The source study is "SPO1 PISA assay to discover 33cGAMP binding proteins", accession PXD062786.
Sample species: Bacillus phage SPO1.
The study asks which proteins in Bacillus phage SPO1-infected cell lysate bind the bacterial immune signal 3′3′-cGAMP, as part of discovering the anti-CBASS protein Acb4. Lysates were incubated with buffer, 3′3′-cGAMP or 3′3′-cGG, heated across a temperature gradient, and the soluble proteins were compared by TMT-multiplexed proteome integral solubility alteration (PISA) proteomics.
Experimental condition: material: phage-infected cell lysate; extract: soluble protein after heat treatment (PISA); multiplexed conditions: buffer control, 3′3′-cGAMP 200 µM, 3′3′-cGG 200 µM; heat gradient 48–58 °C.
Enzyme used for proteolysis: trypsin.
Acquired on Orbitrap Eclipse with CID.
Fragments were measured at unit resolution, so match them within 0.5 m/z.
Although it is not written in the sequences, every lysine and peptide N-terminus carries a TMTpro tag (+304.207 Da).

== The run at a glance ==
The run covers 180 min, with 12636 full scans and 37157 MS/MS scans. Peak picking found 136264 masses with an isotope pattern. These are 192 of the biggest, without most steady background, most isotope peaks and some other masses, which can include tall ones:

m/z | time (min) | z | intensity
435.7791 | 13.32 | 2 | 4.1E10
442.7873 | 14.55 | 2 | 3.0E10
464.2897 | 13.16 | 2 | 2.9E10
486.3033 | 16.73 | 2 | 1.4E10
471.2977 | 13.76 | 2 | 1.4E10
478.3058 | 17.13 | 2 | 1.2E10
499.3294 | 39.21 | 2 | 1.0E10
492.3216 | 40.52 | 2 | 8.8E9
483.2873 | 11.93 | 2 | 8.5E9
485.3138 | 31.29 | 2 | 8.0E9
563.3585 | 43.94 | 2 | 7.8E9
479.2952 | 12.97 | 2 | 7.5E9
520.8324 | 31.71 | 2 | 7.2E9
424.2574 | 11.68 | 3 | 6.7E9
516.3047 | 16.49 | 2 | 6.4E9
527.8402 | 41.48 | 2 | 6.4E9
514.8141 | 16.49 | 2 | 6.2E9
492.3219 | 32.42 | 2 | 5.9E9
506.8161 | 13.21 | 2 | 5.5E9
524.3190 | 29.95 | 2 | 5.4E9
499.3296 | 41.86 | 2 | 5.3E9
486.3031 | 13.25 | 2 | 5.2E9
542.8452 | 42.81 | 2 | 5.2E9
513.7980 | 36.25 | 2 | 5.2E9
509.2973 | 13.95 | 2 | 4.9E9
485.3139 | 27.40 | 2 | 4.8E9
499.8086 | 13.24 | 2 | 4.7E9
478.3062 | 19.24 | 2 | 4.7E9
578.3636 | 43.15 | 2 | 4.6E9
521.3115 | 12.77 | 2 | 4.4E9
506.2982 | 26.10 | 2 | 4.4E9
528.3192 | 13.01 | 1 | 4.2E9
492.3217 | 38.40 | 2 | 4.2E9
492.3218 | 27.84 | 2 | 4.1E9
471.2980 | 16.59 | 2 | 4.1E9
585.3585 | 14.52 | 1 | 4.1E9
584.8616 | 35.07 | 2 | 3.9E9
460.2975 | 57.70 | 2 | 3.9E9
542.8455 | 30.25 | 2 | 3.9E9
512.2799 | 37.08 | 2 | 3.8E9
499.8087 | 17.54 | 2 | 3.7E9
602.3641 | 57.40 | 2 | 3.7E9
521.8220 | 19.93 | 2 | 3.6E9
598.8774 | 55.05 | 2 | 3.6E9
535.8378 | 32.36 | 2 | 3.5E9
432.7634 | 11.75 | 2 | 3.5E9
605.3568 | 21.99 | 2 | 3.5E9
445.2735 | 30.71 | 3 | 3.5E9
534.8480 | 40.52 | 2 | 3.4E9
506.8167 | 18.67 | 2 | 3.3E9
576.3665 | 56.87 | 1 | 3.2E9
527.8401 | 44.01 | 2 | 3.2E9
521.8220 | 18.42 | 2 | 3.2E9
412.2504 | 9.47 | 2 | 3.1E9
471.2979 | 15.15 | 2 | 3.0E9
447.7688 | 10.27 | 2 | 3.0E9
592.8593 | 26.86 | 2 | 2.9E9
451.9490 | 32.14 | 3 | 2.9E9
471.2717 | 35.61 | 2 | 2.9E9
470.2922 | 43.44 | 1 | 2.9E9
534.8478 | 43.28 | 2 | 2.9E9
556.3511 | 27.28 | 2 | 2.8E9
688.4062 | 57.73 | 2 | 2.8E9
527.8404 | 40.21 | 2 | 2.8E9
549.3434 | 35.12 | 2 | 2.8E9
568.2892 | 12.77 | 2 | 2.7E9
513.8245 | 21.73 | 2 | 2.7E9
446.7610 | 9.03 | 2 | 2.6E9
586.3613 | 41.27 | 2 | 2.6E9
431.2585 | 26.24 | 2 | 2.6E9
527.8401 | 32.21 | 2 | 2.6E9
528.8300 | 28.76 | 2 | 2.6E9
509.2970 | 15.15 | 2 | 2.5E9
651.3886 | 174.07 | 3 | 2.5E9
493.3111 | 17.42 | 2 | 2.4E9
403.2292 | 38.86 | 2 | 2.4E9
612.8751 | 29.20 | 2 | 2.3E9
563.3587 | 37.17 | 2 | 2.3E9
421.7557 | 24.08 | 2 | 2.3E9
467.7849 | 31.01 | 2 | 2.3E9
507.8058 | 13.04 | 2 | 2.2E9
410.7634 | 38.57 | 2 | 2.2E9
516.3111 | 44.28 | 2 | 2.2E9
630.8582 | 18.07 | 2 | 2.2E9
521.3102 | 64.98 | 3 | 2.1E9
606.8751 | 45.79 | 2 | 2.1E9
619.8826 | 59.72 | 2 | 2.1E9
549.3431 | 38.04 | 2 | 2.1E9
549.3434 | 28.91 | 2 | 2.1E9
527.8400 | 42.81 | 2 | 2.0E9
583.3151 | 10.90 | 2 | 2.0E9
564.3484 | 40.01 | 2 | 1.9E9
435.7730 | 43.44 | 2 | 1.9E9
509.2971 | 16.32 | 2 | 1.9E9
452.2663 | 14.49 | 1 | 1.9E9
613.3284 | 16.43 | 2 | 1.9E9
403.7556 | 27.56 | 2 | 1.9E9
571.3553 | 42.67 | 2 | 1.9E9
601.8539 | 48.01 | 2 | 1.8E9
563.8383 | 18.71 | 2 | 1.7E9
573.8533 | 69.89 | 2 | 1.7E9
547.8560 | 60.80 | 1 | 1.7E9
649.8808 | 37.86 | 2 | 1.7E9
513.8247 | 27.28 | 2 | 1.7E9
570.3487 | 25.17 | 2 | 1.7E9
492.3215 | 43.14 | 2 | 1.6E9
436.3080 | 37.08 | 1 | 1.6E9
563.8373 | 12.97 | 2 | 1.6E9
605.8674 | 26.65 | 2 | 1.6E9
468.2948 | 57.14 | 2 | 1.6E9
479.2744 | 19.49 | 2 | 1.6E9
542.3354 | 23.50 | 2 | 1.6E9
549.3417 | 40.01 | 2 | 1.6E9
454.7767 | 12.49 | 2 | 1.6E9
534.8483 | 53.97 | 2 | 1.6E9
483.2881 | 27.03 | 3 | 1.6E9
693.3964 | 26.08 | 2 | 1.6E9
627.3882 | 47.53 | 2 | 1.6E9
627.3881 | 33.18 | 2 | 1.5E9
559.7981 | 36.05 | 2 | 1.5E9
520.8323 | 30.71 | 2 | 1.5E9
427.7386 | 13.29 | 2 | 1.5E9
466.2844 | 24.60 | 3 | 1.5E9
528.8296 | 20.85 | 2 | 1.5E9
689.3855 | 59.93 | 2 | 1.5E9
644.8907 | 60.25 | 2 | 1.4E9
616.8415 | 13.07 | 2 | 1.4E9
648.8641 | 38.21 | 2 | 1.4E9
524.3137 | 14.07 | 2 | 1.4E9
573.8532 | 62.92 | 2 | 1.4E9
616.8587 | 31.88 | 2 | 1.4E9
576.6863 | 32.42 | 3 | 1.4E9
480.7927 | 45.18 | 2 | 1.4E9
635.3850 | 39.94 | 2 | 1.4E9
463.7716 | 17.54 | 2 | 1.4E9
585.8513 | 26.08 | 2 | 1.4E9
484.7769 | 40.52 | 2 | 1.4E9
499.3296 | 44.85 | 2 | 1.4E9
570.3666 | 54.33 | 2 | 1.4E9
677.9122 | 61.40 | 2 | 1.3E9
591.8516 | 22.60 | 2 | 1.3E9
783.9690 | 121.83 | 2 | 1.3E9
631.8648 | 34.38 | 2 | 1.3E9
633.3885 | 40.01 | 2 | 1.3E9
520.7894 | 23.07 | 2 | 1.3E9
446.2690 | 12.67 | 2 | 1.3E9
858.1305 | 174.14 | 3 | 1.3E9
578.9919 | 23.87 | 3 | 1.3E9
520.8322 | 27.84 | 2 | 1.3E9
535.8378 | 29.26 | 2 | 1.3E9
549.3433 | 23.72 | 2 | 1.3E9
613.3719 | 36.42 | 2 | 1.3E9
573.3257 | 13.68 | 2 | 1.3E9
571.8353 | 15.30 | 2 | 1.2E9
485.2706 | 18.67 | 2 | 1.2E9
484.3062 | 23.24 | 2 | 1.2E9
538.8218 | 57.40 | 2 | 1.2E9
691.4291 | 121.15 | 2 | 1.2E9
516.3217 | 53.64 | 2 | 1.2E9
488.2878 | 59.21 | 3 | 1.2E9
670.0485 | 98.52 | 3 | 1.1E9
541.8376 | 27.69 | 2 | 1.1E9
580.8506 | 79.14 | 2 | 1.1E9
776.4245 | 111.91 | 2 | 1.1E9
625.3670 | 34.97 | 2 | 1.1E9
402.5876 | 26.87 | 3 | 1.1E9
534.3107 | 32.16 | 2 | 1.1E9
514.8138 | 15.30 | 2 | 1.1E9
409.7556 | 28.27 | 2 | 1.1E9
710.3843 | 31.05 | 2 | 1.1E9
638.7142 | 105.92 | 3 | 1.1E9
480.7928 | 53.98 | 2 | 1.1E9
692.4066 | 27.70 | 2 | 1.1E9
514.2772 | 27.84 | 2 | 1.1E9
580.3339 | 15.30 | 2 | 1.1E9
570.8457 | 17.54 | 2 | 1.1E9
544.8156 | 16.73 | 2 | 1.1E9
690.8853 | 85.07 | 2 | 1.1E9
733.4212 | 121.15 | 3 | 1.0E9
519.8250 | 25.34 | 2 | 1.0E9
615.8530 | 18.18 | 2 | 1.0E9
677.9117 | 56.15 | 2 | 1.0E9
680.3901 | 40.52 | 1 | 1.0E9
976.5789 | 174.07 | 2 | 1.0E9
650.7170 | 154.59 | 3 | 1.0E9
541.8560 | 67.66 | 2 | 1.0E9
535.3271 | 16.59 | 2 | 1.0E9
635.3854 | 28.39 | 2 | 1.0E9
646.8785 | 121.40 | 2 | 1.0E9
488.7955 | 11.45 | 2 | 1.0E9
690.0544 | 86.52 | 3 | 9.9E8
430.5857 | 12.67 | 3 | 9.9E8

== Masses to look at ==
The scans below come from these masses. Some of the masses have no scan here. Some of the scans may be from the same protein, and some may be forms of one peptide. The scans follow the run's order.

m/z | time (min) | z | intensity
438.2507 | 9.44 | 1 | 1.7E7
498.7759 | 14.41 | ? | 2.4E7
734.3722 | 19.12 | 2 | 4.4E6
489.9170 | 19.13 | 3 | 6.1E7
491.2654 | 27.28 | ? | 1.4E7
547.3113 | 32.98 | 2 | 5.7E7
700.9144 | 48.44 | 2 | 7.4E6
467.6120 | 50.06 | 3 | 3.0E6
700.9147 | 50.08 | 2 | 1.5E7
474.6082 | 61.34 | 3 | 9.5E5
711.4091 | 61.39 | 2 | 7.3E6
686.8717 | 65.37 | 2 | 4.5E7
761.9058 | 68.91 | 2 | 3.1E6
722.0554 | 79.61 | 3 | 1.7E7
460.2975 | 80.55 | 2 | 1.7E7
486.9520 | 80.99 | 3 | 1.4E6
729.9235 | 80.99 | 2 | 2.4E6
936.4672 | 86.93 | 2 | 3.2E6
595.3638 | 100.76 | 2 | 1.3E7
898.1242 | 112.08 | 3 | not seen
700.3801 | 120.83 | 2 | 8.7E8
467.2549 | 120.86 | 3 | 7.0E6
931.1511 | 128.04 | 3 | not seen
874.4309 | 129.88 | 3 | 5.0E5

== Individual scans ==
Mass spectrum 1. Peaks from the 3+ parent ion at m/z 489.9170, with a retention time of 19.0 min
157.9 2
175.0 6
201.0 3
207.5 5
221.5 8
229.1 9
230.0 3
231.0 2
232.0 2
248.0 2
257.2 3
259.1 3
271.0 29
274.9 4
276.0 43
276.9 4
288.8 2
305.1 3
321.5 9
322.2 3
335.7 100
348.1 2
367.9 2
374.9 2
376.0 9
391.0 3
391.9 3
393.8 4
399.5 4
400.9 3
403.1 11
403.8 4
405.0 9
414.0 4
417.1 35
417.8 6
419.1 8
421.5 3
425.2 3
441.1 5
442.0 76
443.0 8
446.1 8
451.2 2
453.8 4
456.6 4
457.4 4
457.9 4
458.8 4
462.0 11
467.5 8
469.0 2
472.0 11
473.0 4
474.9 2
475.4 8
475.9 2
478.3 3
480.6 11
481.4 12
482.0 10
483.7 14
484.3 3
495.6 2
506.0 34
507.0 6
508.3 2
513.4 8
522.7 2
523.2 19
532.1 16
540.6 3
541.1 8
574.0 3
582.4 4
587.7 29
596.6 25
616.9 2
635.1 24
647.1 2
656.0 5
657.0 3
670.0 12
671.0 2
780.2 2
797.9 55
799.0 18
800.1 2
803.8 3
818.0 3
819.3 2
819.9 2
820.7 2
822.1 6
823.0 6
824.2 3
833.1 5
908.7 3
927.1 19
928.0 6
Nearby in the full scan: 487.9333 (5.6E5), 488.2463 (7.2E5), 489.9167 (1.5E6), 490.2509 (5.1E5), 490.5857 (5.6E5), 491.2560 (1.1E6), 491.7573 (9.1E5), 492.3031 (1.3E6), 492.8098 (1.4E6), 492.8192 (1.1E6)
Best match: HVEYETETR
Est. probability: 0.99
Ion assignments:
175.0: y1
271.0: b2²⁺
276.0: y2
335.7: b3²⁺
399.5: y6²⁺
405.0: y3
417.1: b4²⁺
442.0: b1
443.0: b1 isotope
481.4: b5²⁺
483.7: prec-H2O³⁺
506.0: y4
507.0: y4 isotope
513.4: y8²⁺
523.2: b2-H2O or b6-H2O²⁺
532.1: b6²⁺
541.1: b2
587.7: b7-H2O²⁺
596.6: b7²⁺
635.1: y5
670.0: b3
671.0: b3 isotope
797.9: y6
799.0: y6 isotope
927.1: y7
928.0: y7 isotope

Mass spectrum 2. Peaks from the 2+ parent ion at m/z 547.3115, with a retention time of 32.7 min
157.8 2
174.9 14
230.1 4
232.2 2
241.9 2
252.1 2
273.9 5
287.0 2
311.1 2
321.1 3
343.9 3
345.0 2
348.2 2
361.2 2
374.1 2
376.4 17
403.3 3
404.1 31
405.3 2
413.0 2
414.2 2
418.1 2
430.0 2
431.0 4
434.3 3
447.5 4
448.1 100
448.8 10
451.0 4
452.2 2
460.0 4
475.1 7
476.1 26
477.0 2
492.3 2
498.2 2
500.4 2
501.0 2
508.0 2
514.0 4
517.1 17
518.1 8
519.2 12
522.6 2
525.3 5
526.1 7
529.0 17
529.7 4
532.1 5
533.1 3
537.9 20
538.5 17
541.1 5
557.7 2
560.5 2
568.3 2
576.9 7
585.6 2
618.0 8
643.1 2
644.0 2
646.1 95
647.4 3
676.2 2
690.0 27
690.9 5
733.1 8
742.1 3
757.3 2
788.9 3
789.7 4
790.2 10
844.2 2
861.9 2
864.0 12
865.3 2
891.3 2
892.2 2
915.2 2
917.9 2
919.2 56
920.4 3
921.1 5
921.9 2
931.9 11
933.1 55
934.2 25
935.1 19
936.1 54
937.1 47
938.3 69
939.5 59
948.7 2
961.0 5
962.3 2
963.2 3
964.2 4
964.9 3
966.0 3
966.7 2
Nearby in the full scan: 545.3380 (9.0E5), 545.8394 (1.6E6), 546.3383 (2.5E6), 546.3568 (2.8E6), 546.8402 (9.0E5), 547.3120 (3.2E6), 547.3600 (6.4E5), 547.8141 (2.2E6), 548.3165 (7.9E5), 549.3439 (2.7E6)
Best match: VLESGER
Est. probability: 0.98
Ion assignments:
174.9: y1
287.0: y2-NH3
404.1: b1
405.3: b1 isotope
431.0: y4-NH3
448.1: y4
517.1: b2
518.1: b2 isotope
537.9: prec-H2O²⁺
646.1: b3
790.2: b5
919.2: b6
920.4: b6 isotope

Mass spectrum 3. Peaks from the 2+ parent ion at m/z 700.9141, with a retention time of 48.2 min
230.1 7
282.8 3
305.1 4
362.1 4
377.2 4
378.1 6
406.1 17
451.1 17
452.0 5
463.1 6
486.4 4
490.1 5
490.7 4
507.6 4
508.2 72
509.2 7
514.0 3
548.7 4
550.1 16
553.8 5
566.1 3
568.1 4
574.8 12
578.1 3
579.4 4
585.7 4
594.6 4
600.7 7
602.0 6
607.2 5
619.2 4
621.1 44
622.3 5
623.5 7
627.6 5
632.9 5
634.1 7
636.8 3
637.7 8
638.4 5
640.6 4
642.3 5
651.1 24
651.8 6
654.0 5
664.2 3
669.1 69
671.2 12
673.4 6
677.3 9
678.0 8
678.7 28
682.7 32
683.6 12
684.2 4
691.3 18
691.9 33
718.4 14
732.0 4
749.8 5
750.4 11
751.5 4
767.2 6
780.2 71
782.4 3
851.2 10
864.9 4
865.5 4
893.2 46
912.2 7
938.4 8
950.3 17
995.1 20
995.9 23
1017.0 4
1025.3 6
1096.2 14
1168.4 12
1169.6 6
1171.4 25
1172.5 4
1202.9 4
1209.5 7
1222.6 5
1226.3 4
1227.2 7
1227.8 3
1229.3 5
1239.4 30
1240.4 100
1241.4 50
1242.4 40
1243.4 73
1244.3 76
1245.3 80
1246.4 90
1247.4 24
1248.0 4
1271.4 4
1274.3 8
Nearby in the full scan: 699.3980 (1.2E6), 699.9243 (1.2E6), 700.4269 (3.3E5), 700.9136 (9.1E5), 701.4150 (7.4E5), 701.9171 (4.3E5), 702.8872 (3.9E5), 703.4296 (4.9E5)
Best match: TGSTEIGK
Est. probability: 0.99
Ion assignments:
378.1: a1
406.1: b1
451.1: y1
452.0: y1 isotope
463.1: b2
490.1: y2-H2O
508.2: y2
509.2: y2 isotope
550.1: b3
621.1: y3
651.1: b4
691.9: prec-H2O²⁺
750.4: y4
751.5: y4 isotope
780.2: b5
851.2: y5
893.2: b6
938.4: y6
950.3: b7

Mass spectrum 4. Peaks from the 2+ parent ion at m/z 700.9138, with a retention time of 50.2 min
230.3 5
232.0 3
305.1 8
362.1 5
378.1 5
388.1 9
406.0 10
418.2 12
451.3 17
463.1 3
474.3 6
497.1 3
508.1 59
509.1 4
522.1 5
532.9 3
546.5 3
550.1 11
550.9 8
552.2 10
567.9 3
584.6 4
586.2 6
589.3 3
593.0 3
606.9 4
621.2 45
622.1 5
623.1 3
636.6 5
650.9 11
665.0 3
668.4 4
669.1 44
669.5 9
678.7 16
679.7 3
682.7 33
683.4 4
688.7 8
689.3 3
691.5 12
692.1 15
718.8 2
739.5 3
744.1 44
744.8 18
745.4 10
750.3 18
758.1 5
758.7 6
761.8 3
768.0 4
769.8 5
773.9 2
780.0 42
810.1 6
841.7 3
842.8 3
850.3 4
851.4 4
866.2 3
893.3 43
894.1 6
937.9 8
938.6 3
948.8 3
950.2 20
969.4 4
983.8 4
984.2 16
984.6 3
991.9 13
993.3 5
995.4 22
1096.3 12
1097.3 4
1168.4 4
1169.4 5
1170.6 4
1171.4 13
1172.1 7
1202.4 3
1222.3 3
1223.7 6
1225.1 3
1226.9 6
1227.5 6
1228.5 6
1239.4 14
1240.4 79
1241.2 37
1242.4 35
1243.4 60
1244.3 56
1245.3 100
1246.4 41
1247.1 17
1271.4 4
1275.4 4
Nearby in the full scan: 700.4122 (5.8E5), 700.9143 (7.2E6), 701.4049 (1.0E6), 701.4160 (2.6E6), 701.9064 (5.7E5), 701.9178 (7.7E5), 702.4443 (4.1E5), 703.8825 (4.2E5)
The same precursor as scan 3, but 2 min later. Shared peaks include that scan's b2, b3, b6, b7, y1, y2, y3 and y4.
Best match: TGSTEIGK
Est. probability: 0.99
Ion assignments:
378.1: a1
406.0: b1
451.3: y1
463.1: b2
508.1: y2
509.1: y2 isotope
522.1: a3
550.1: b3
621.2: y3
622.1: y3 isotope
691.5: prec-H2O²⁺
750.3: y4
893.3: b6
894.1: b6 isotope
950.2: b7
995.4: y7

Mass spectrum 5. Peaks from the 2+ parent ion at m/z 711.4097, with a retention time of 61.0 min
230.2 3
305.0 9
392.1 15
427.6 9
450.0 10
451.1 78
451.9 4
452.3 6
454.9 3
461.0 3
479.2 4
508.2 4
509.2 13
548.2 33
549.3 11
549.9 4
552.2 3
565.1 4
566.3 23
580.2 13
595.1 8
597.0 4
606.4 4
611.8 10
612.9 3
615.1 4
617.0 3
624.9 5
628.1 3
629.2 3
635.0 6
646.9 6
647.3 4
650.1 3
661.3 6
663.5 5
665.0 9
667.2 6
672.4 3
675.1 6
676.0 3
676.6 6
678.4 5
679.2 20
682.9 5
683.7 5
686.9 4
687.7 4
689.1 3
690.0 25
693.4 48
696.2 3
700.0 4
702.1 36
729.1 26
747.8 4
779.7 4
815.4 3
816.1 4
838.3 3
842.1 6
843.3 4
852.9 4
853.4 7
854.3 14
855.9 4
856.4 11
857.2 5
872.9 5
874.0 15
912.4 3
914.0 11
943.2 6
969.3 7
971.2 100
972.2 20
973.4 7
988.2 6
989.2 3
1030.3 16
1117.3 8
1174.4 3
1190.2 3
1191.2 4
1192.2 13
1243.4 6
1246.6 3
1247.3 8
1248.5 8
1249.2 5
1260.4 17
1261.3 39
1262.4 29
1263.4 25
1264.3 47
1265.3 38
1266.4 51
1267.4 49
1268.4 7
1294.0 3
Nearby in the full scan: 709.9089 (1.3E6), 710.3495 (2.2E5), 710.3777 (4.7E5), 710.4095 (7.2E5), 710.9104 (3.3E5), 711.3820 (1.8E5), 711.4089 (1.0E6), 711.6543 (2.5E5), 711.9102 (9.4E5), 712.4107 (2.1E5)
Best match: SSTIYDK
Est. probability: 0.98
Ion assignments:
392.1: b1
451.1: y1 or a2
479.2: b2
552.2: a3
566.3: y2
580.2: b3
693.4: b4
702.1: prec-H2O²⁺
729.1: y3
838.3: b5-H2O
856.4: b5
857.2: b5 isotope
971.2: b6
972.2: b6 isotope
1030.3: y6

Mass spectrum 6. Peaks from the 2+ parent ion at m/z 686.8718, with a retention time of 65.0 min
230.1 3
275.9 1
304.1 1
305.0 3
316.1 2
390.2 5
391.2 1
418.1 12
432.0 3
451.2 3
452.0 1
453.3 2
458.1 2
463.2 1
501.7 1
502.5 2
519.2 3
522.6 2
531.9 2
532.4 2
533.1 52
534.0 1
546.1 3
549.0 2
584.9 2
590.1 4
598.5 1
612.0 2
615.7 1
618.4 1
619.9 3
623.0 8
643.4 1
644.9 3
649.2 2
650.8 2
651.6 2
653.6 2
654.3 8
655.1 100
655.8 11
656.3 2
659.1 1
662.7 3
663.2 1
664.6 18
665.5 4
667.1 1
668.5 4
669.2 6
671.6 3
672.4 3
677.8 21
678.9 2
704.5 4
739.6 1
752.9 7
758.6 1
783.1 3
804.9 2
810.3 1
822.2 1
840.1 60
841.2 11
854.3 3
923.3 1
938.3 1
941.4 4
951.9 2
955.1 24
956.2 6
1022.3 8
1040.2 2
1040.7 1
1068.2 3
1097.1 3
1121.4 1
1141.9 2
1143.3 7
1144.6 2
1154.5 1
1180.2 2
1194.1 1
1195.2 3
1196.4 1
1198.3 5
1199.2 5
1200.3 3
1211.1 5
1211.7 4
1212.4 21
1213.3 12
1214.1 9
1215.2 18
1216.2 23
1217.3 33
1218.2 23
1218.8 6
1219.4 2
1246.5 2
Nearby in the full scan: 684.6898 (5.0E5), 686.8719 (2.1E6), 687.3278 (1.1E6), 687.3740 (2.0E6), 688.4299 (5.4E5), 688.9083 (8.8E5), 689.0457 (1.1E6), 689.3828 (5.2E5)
Best match: IDGYTSVGTR
Est. probability: 0.99
Ion assignments:
418.1: b1
432.0: y4
519.2: y5
533.1: b2
534.0: b2 isotope
590.1: b3
677.8: prec-H2O²⁺
783.1: y7
840.1: y8
841.2: y8 isotope
854.3: b5
941.4: b6
955.1: y9
956.2: y9 isotope
1022.3: b7-H2O
1097.1: b8
1198.3: b9
1199.2: b9 isotope

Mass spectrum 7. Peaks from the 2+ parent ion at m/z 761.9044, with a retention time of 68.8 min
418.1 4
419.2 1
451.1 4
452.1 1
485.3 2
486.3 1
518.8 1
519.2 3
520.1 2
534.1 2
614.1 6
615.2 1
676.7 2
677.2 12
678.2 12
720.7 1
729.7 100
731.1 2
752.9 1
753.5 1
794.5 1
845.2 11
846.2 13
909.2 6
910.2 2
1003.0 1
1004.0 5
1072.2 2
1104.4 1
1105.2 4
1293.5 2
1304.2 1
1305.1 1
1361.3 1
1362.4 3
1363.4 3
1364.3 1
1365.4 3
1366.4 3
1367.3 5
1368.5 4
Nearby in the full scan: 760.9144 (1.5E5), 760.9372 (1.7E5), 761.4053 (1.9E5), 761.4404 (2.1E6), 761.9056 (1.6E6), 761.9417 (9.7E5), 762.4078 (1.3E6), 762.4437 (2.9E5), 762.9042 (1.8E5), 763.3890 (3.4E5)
Best match: not identified

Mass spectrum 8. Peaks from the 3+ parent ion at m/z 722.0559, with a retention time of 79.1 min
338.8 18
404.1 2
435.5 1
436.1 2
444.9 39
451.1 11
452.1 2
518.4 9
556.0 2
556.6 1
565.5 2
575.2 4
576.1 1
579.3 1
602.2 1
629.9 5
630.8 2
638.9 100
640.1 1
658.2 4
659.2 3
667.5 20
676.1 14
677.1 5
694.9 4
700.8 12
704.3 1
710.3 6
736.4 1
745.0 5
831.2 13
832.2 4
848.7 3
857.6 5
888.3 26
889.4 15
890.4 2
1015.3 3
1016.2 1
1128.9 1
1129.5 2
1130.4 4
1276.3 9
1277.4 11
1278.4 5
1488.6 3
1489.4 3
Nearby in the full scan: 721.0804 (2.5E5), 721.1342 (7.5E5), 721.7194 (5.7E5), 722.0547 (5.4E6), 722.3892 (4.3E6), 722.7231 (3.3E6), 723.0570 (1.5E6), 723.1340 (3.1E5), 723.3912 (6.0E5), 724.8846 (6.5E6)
Best match: VVVDNPSNM[+15.9949]PDPQK
Est. probability: 0.99
Ion assignments:
338.8: y3²⁺
404.1: b1
444.9: y5²⁺
451.1: y1
452.1: y1 isotope
518.4: y6²⁺
575.2: y7²⁺
602.2: b3
638.9: b9²⁺
667.5: y9²⁺
676.1: y3
677.1: y3 isotope
831.2: b5 or y12²⁺
888.3: y5
889.4: y5 isotope
1015.3: b7
1016.2: b7 isotope
1129.5: b8
1276.3: b9
1488.6: b11
1489.4: b11 isotope

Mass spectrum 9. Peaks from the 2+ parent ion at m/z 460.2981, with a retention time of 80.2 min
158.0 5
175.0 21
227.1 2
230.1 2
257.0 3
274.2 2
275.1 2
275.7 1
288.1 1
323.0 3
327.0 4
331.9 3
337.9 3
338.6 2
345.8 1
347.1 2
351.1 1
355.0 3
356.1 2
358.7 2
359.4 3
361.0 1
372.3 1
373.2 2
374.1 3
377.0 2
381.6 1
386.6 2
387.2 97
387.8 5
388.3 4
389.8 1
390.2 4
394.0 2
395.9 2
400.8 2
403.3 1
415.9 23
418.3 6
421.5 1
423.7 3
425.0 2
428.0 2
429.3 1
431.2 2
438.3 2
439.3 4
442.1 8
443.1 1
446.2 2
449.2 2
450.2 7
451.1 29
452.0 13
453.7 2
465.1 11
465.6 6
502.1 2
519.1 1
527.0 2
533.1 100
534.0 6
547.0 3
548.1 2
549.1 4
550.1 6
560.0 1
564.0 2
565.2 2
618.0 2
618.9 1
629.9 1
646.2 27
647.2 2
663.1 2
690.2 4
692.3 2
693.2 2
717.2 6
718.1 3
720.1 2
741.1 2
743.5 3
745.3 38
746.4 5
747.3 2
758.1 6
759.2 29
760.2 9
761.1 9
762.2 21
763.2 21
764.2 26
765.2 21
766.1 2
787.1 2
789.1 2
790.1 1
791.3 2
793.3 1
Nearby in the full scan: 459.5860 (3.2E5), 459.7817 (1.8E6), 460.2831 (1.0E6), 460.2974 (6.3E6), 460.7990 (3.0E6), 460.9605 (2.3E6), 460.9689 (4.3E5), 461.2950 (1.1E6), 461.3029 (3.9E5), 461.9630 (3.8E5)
Best match: no confident match

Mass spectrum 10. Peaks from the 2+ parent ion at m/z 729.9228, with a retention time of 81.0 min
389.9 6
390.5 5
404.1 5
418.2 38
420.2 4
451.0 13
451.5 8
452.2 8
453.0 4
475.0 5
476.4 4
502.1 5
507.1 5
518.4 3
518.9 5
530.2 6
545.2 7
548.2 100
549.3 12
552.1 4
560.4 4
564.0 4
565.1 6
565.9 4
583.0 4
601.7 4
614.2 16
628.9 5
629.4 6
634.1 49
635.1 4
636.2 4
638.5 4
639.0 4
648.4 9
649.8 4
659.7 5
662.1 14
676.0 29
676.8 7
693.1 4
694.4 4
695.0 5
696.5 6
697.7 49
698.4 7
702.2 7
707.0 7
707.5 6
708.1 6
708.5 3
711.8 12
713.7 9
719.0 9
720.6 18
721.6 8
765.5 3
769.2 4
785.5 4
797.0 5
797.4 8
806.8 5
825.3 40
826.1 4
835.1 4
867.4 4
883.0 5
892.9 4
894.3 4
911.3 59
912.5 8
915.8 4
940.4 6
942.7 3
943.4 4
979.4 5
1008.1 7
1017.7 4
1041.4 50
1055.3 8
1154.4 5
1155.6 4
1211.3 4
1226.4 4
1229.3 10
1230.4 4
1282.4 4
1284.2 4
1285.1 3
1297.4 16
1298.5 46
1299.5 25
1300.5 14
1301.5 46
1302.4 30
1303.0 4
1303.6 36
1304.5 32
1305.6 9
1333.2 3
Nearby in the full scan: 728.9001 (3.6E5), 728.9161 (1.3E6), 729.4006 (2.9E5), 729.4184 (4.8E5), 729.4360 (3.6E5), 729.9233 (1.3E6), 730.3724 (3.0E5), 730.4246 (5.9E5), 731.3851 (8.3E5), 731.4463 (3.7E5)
Best match: ITDYNPK
Est. probability: 0.98
Ion assignments:
418.2: b1
451.0: y1
530.2: y2-H2O
548.2: y2
549.3: y2 isotope
634.1: b3
635.1: b3 isotope
662.1: y3
720.6: prec-H2O²⁺
797.4: b4
825.3: y4
826.1: y4 isotope
894.3: b5-NH3
911.3: b5
940.4: y5
1041.4: y6

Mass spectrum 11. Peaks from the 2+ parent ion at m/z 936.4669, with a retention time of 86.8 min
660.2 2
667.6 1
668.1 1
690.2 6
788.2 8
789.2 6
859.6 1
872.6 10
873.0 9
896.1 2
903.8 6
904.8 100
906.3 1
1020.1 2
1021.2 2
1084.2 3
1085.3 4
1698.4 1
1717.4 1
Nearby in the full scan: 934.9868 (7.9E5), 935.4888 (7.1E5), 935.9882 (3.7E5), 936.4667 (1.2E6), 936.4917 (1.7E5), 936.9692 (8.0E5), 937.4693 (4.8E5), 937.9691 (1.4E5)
Best match: M[+15.9949]M[+15.9949]EAAVDQPAAFVR
Est. probability: 0.60
Ion assignments:
660.2: y6
788.2: y7
1084.2: b7

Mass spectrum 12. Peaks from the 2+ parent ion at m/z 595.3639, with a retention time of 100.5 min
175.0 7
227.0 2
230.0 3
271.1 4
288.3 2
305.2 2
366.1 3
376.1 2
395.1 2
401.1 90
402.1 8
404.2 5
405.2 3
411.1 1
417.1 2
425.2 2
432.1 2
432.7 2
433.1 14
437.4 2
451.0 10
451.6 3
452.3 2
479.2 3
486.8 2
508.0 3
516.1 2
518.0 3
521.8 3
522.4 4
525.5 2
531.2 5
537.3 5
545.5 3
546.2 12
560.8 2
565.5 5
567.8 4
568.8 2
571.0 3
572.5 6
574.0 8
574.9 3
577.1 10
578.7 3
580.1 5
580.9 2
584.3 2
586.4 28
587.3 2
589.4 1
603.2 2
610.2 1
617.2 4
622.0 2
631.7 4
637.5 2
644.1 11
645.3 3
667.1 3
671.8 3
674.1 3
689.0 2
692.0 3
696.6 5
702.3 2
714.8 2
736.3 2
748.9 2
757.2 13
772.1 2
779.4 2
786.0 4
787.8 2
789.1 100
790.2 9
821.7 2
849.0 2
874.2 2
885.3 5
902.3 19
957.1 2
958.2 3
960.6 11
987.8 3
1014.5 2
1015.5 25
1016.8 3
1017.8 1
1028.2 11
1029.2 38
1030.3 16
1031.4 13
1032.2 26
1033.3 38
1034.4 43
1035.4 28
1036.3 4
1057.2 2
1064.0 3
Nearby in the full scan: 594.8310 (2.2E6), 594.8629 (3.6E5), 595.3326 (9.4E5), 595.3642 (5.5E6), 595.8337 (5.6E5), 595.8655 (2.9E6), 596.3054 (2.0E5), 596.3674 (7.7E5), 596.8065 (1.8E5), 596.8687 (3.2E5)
Best match: QLGADILR
Est. probability: 0.98
Ion assignments:
175.0: y1
271.1: y2-NH3
401.1: y3
402.1: y3 isotope
433.1: b1
546.2: b2
586.4: prec-H2O²⁺
644.1: y6
674.1: b4
757.2: y7
789.1: b5
790.2: b5 isotope
885.3: b6-NH3
902.3: b6
1015.5: b7

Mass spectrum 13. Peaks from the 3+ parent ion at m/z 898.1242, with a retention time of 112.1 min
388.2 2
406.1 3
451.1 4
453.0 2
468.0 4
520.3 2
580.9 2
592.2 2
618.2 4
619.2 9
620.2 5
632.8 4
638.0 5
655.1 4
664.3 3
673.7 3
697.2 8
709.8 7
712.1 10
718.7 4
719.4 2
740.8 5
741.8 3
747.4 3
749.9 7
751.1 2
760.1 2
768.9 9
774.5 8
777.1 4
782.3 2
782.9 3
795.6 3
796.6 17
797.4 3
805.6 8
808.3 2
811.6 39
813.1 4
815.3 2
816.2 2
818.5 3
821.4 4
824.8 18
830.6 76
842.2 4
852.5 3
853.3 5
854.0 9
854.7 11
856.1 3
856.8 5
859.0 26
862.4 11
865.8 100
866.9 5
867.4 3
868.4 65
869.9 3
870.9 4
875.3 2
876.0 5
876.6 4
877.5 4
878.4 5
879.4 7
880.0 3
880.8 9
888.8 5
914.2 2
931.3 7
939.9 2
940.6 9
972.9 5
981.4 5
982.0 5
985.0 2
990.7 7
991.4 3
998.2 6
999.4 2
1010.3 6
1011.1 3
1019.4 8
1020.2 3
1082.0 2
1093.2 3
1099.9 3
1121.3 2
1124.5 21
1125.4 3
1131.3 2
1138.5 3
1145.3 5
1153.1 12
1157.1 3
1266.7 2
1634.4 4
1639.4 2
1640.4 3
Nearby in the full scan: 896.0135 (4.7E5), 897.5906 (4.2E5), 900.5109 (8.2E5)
Best match: TPGHPEFGHTAGVDATTGPLGQGIA
Est. probability: 0.99
Ion assignments:
388.2: y4
406.1: b1
697.2: b4
712.1: y22³⁺ or y8
774.5: y17-H2O²⁺
796.6: y9-NH3 or b13²⁺
811.6: y18²⁺ or b22³⁺
830.6: b23³⁺
854.7: b14²⁺
868.4: b24³⁺
880.8: b15-H2O²⁺
940.6: b16²⁺
1124.5: b20²⁺
1153.1: b21²⁺

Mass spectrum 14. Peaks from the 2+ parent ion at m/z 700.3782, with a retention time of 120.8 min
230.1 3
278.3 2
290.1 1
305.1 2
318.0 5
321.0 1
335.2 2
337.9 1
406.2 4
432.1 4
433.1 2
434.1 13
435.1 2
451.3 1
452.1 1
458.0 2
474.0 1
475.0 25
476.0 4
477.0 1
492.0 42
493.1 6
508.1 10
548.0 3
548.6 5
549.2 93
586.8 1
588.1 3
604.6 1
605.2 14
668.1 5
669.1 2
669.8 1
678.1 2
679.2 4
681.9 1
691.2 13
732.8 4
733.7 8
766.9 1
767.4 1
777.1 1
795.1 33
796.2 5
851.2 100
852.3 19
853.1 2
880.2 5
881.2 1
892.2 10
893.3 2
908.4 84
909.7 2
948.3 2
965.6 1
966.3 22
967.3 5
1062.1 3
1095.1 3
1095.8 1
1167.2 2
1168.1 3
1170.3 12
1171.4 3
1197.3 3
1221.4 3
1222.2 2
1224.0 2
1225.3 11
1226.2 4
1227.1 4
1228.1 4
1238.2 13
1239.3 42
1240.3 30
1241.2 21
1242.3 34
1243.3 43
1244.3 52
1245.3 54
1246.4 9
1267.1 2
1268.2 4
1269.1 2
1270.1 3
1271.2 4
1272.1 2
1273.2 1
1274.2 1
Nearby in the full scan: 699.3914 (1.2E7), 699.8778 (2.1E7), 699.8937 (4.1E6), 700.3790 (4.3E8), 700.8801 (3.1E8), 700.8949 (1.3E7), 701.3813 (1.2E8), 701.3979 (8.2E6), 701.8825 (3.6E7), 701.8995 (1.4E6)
Best match: EDFVLPGYR
Est. probability: 0.95
Ion assignments:
406.2: a1
434.1: b1
435.1: b1 isotope
492.0: y4
493.1: y4 isotope
549.2: b2
588.1: y5-NH3
605.2: y5
668.1: a3
691.2: prec-H2O²⁺
795.1: b4
796.2: b4 isotope
851.2: y7
852.3: y7 isotope
908.4: b5
966.3: y8
967.3: y8 isotope
1225.3: b8
1226.2: b8 isotope

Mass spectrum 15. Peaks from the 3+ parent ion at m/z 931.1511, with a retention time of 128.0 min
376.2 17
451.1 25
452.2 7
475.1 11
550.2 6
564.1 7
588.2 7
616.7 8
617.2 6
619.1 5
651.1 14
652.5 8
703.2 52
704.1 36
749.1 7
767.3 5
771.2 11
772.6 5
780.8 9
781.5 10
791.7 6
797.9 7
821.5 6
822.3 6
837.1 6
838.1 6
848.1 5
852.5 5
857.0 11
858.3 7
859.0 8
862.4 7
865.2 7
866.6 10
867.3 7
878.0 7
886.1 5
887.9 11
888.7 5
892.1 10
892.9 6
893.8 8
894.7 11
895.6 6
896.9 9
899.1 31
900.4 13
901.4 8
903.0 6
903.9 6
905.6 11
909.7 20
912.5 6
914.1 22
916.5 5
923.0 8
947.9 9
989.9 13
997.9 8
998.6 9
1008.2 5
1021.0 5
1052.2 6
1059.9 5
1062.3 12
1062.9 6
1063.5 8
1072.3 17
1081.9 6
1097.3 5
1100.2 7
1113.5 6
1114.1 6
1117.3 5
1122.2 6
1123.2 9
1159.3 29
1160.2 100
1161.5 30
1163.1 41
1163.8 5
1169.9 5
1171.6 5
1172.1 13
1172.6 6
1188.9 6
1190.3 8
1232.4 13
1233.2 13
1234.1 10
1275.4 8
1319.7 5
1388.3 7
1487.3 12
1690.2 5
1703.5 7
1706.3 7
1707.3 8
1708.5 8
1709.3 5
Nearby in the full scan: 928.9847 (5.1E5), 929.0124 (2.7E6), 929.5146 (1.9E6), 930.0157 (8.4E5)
Best match: no peptide assigned

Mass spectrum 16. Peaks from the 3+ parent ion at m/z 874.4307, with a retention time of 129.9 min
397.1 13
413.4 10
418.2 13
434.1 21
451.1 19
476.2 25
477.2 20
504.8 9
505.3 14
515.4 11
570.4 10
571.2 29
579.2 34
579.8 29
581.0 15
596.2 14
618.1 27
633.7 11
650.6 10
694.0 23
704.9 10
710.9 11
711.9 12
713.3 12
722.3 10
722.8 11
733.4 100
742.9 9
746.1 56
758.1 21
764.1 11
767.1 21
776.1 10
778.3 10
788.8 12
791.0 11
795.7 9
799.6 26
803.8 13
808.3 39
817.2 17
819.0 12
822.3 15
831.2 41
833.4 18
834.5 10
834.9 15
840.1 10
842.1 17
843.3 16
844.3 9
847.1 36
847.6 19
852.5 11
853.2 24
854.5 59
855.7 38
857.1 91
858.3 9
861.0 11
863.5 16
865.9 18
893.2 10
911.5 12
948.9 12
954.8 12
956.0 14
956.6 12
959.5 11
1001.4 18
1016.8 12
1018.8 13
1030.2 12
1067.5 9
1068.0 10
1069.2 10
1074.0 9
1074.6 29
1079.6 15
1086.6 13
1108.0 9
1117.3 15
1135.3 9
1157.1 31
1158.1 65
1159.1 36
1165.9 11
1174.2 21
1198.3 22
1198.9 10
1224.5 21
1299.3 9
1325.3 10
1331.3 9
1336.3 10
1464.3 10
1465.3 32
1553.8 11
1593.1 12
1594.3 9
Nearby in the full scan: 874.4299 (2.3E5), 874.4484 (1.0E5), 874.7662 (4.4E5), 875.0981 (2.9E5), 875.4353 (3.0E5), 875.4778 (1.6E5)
Best match: GAYDM[+15.9949]NGQPGLELTSYQSLTR
Est. probability: 0.90
Ion assignments:
476.2: y4
596.2: b3
854.5: y7
956.0: y17²⁺
1117.3: b18²⁺

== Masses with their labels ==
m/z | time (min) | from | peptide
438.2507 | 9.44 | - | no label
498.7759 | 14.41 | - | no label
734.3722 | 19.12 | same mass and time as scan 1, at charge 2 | HVEYETETR
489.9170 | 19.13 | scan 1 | HVEYETETR
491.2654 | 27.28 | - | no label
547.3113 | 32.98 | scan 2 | VLESGER
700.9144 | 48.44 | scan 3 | TGSTEIGK
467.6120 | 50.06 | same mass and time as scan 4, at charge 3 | TGSTEIGK
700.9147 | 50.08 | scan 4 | TGSTEIGK
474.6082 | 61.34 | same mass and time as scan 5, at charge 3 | SSTIYDK
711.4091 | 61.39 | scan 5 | SSTIYDK
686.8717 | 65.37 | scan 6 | IDGYTSVGTR
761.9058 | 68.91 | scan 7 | no label
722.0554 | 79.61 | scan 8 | VVVDNPSNM[+15.9949]PDPQK
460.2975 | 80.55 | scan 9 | no label
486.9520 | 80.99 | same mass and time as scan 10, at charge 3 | ITDYNPK
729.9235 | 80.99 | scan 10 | ITDYNPK
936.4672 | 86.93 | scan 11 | M[+15.9949]M[+15.9949]EAAVDQPAAFVR (uncertain)
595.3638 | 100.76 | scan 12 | QLGADILR
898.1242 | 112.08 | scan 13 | TPGHPEFGHTAGVDATTGPLGQGIA
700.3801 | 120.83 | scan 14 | EDFVLPGYR
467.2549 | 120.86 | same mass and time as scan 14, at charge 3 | EDFVLPGYR
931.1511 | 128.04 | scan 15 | no label
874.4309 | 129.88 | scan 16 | GAYDM[+15.9949]NGQPGLELTSYQSLTR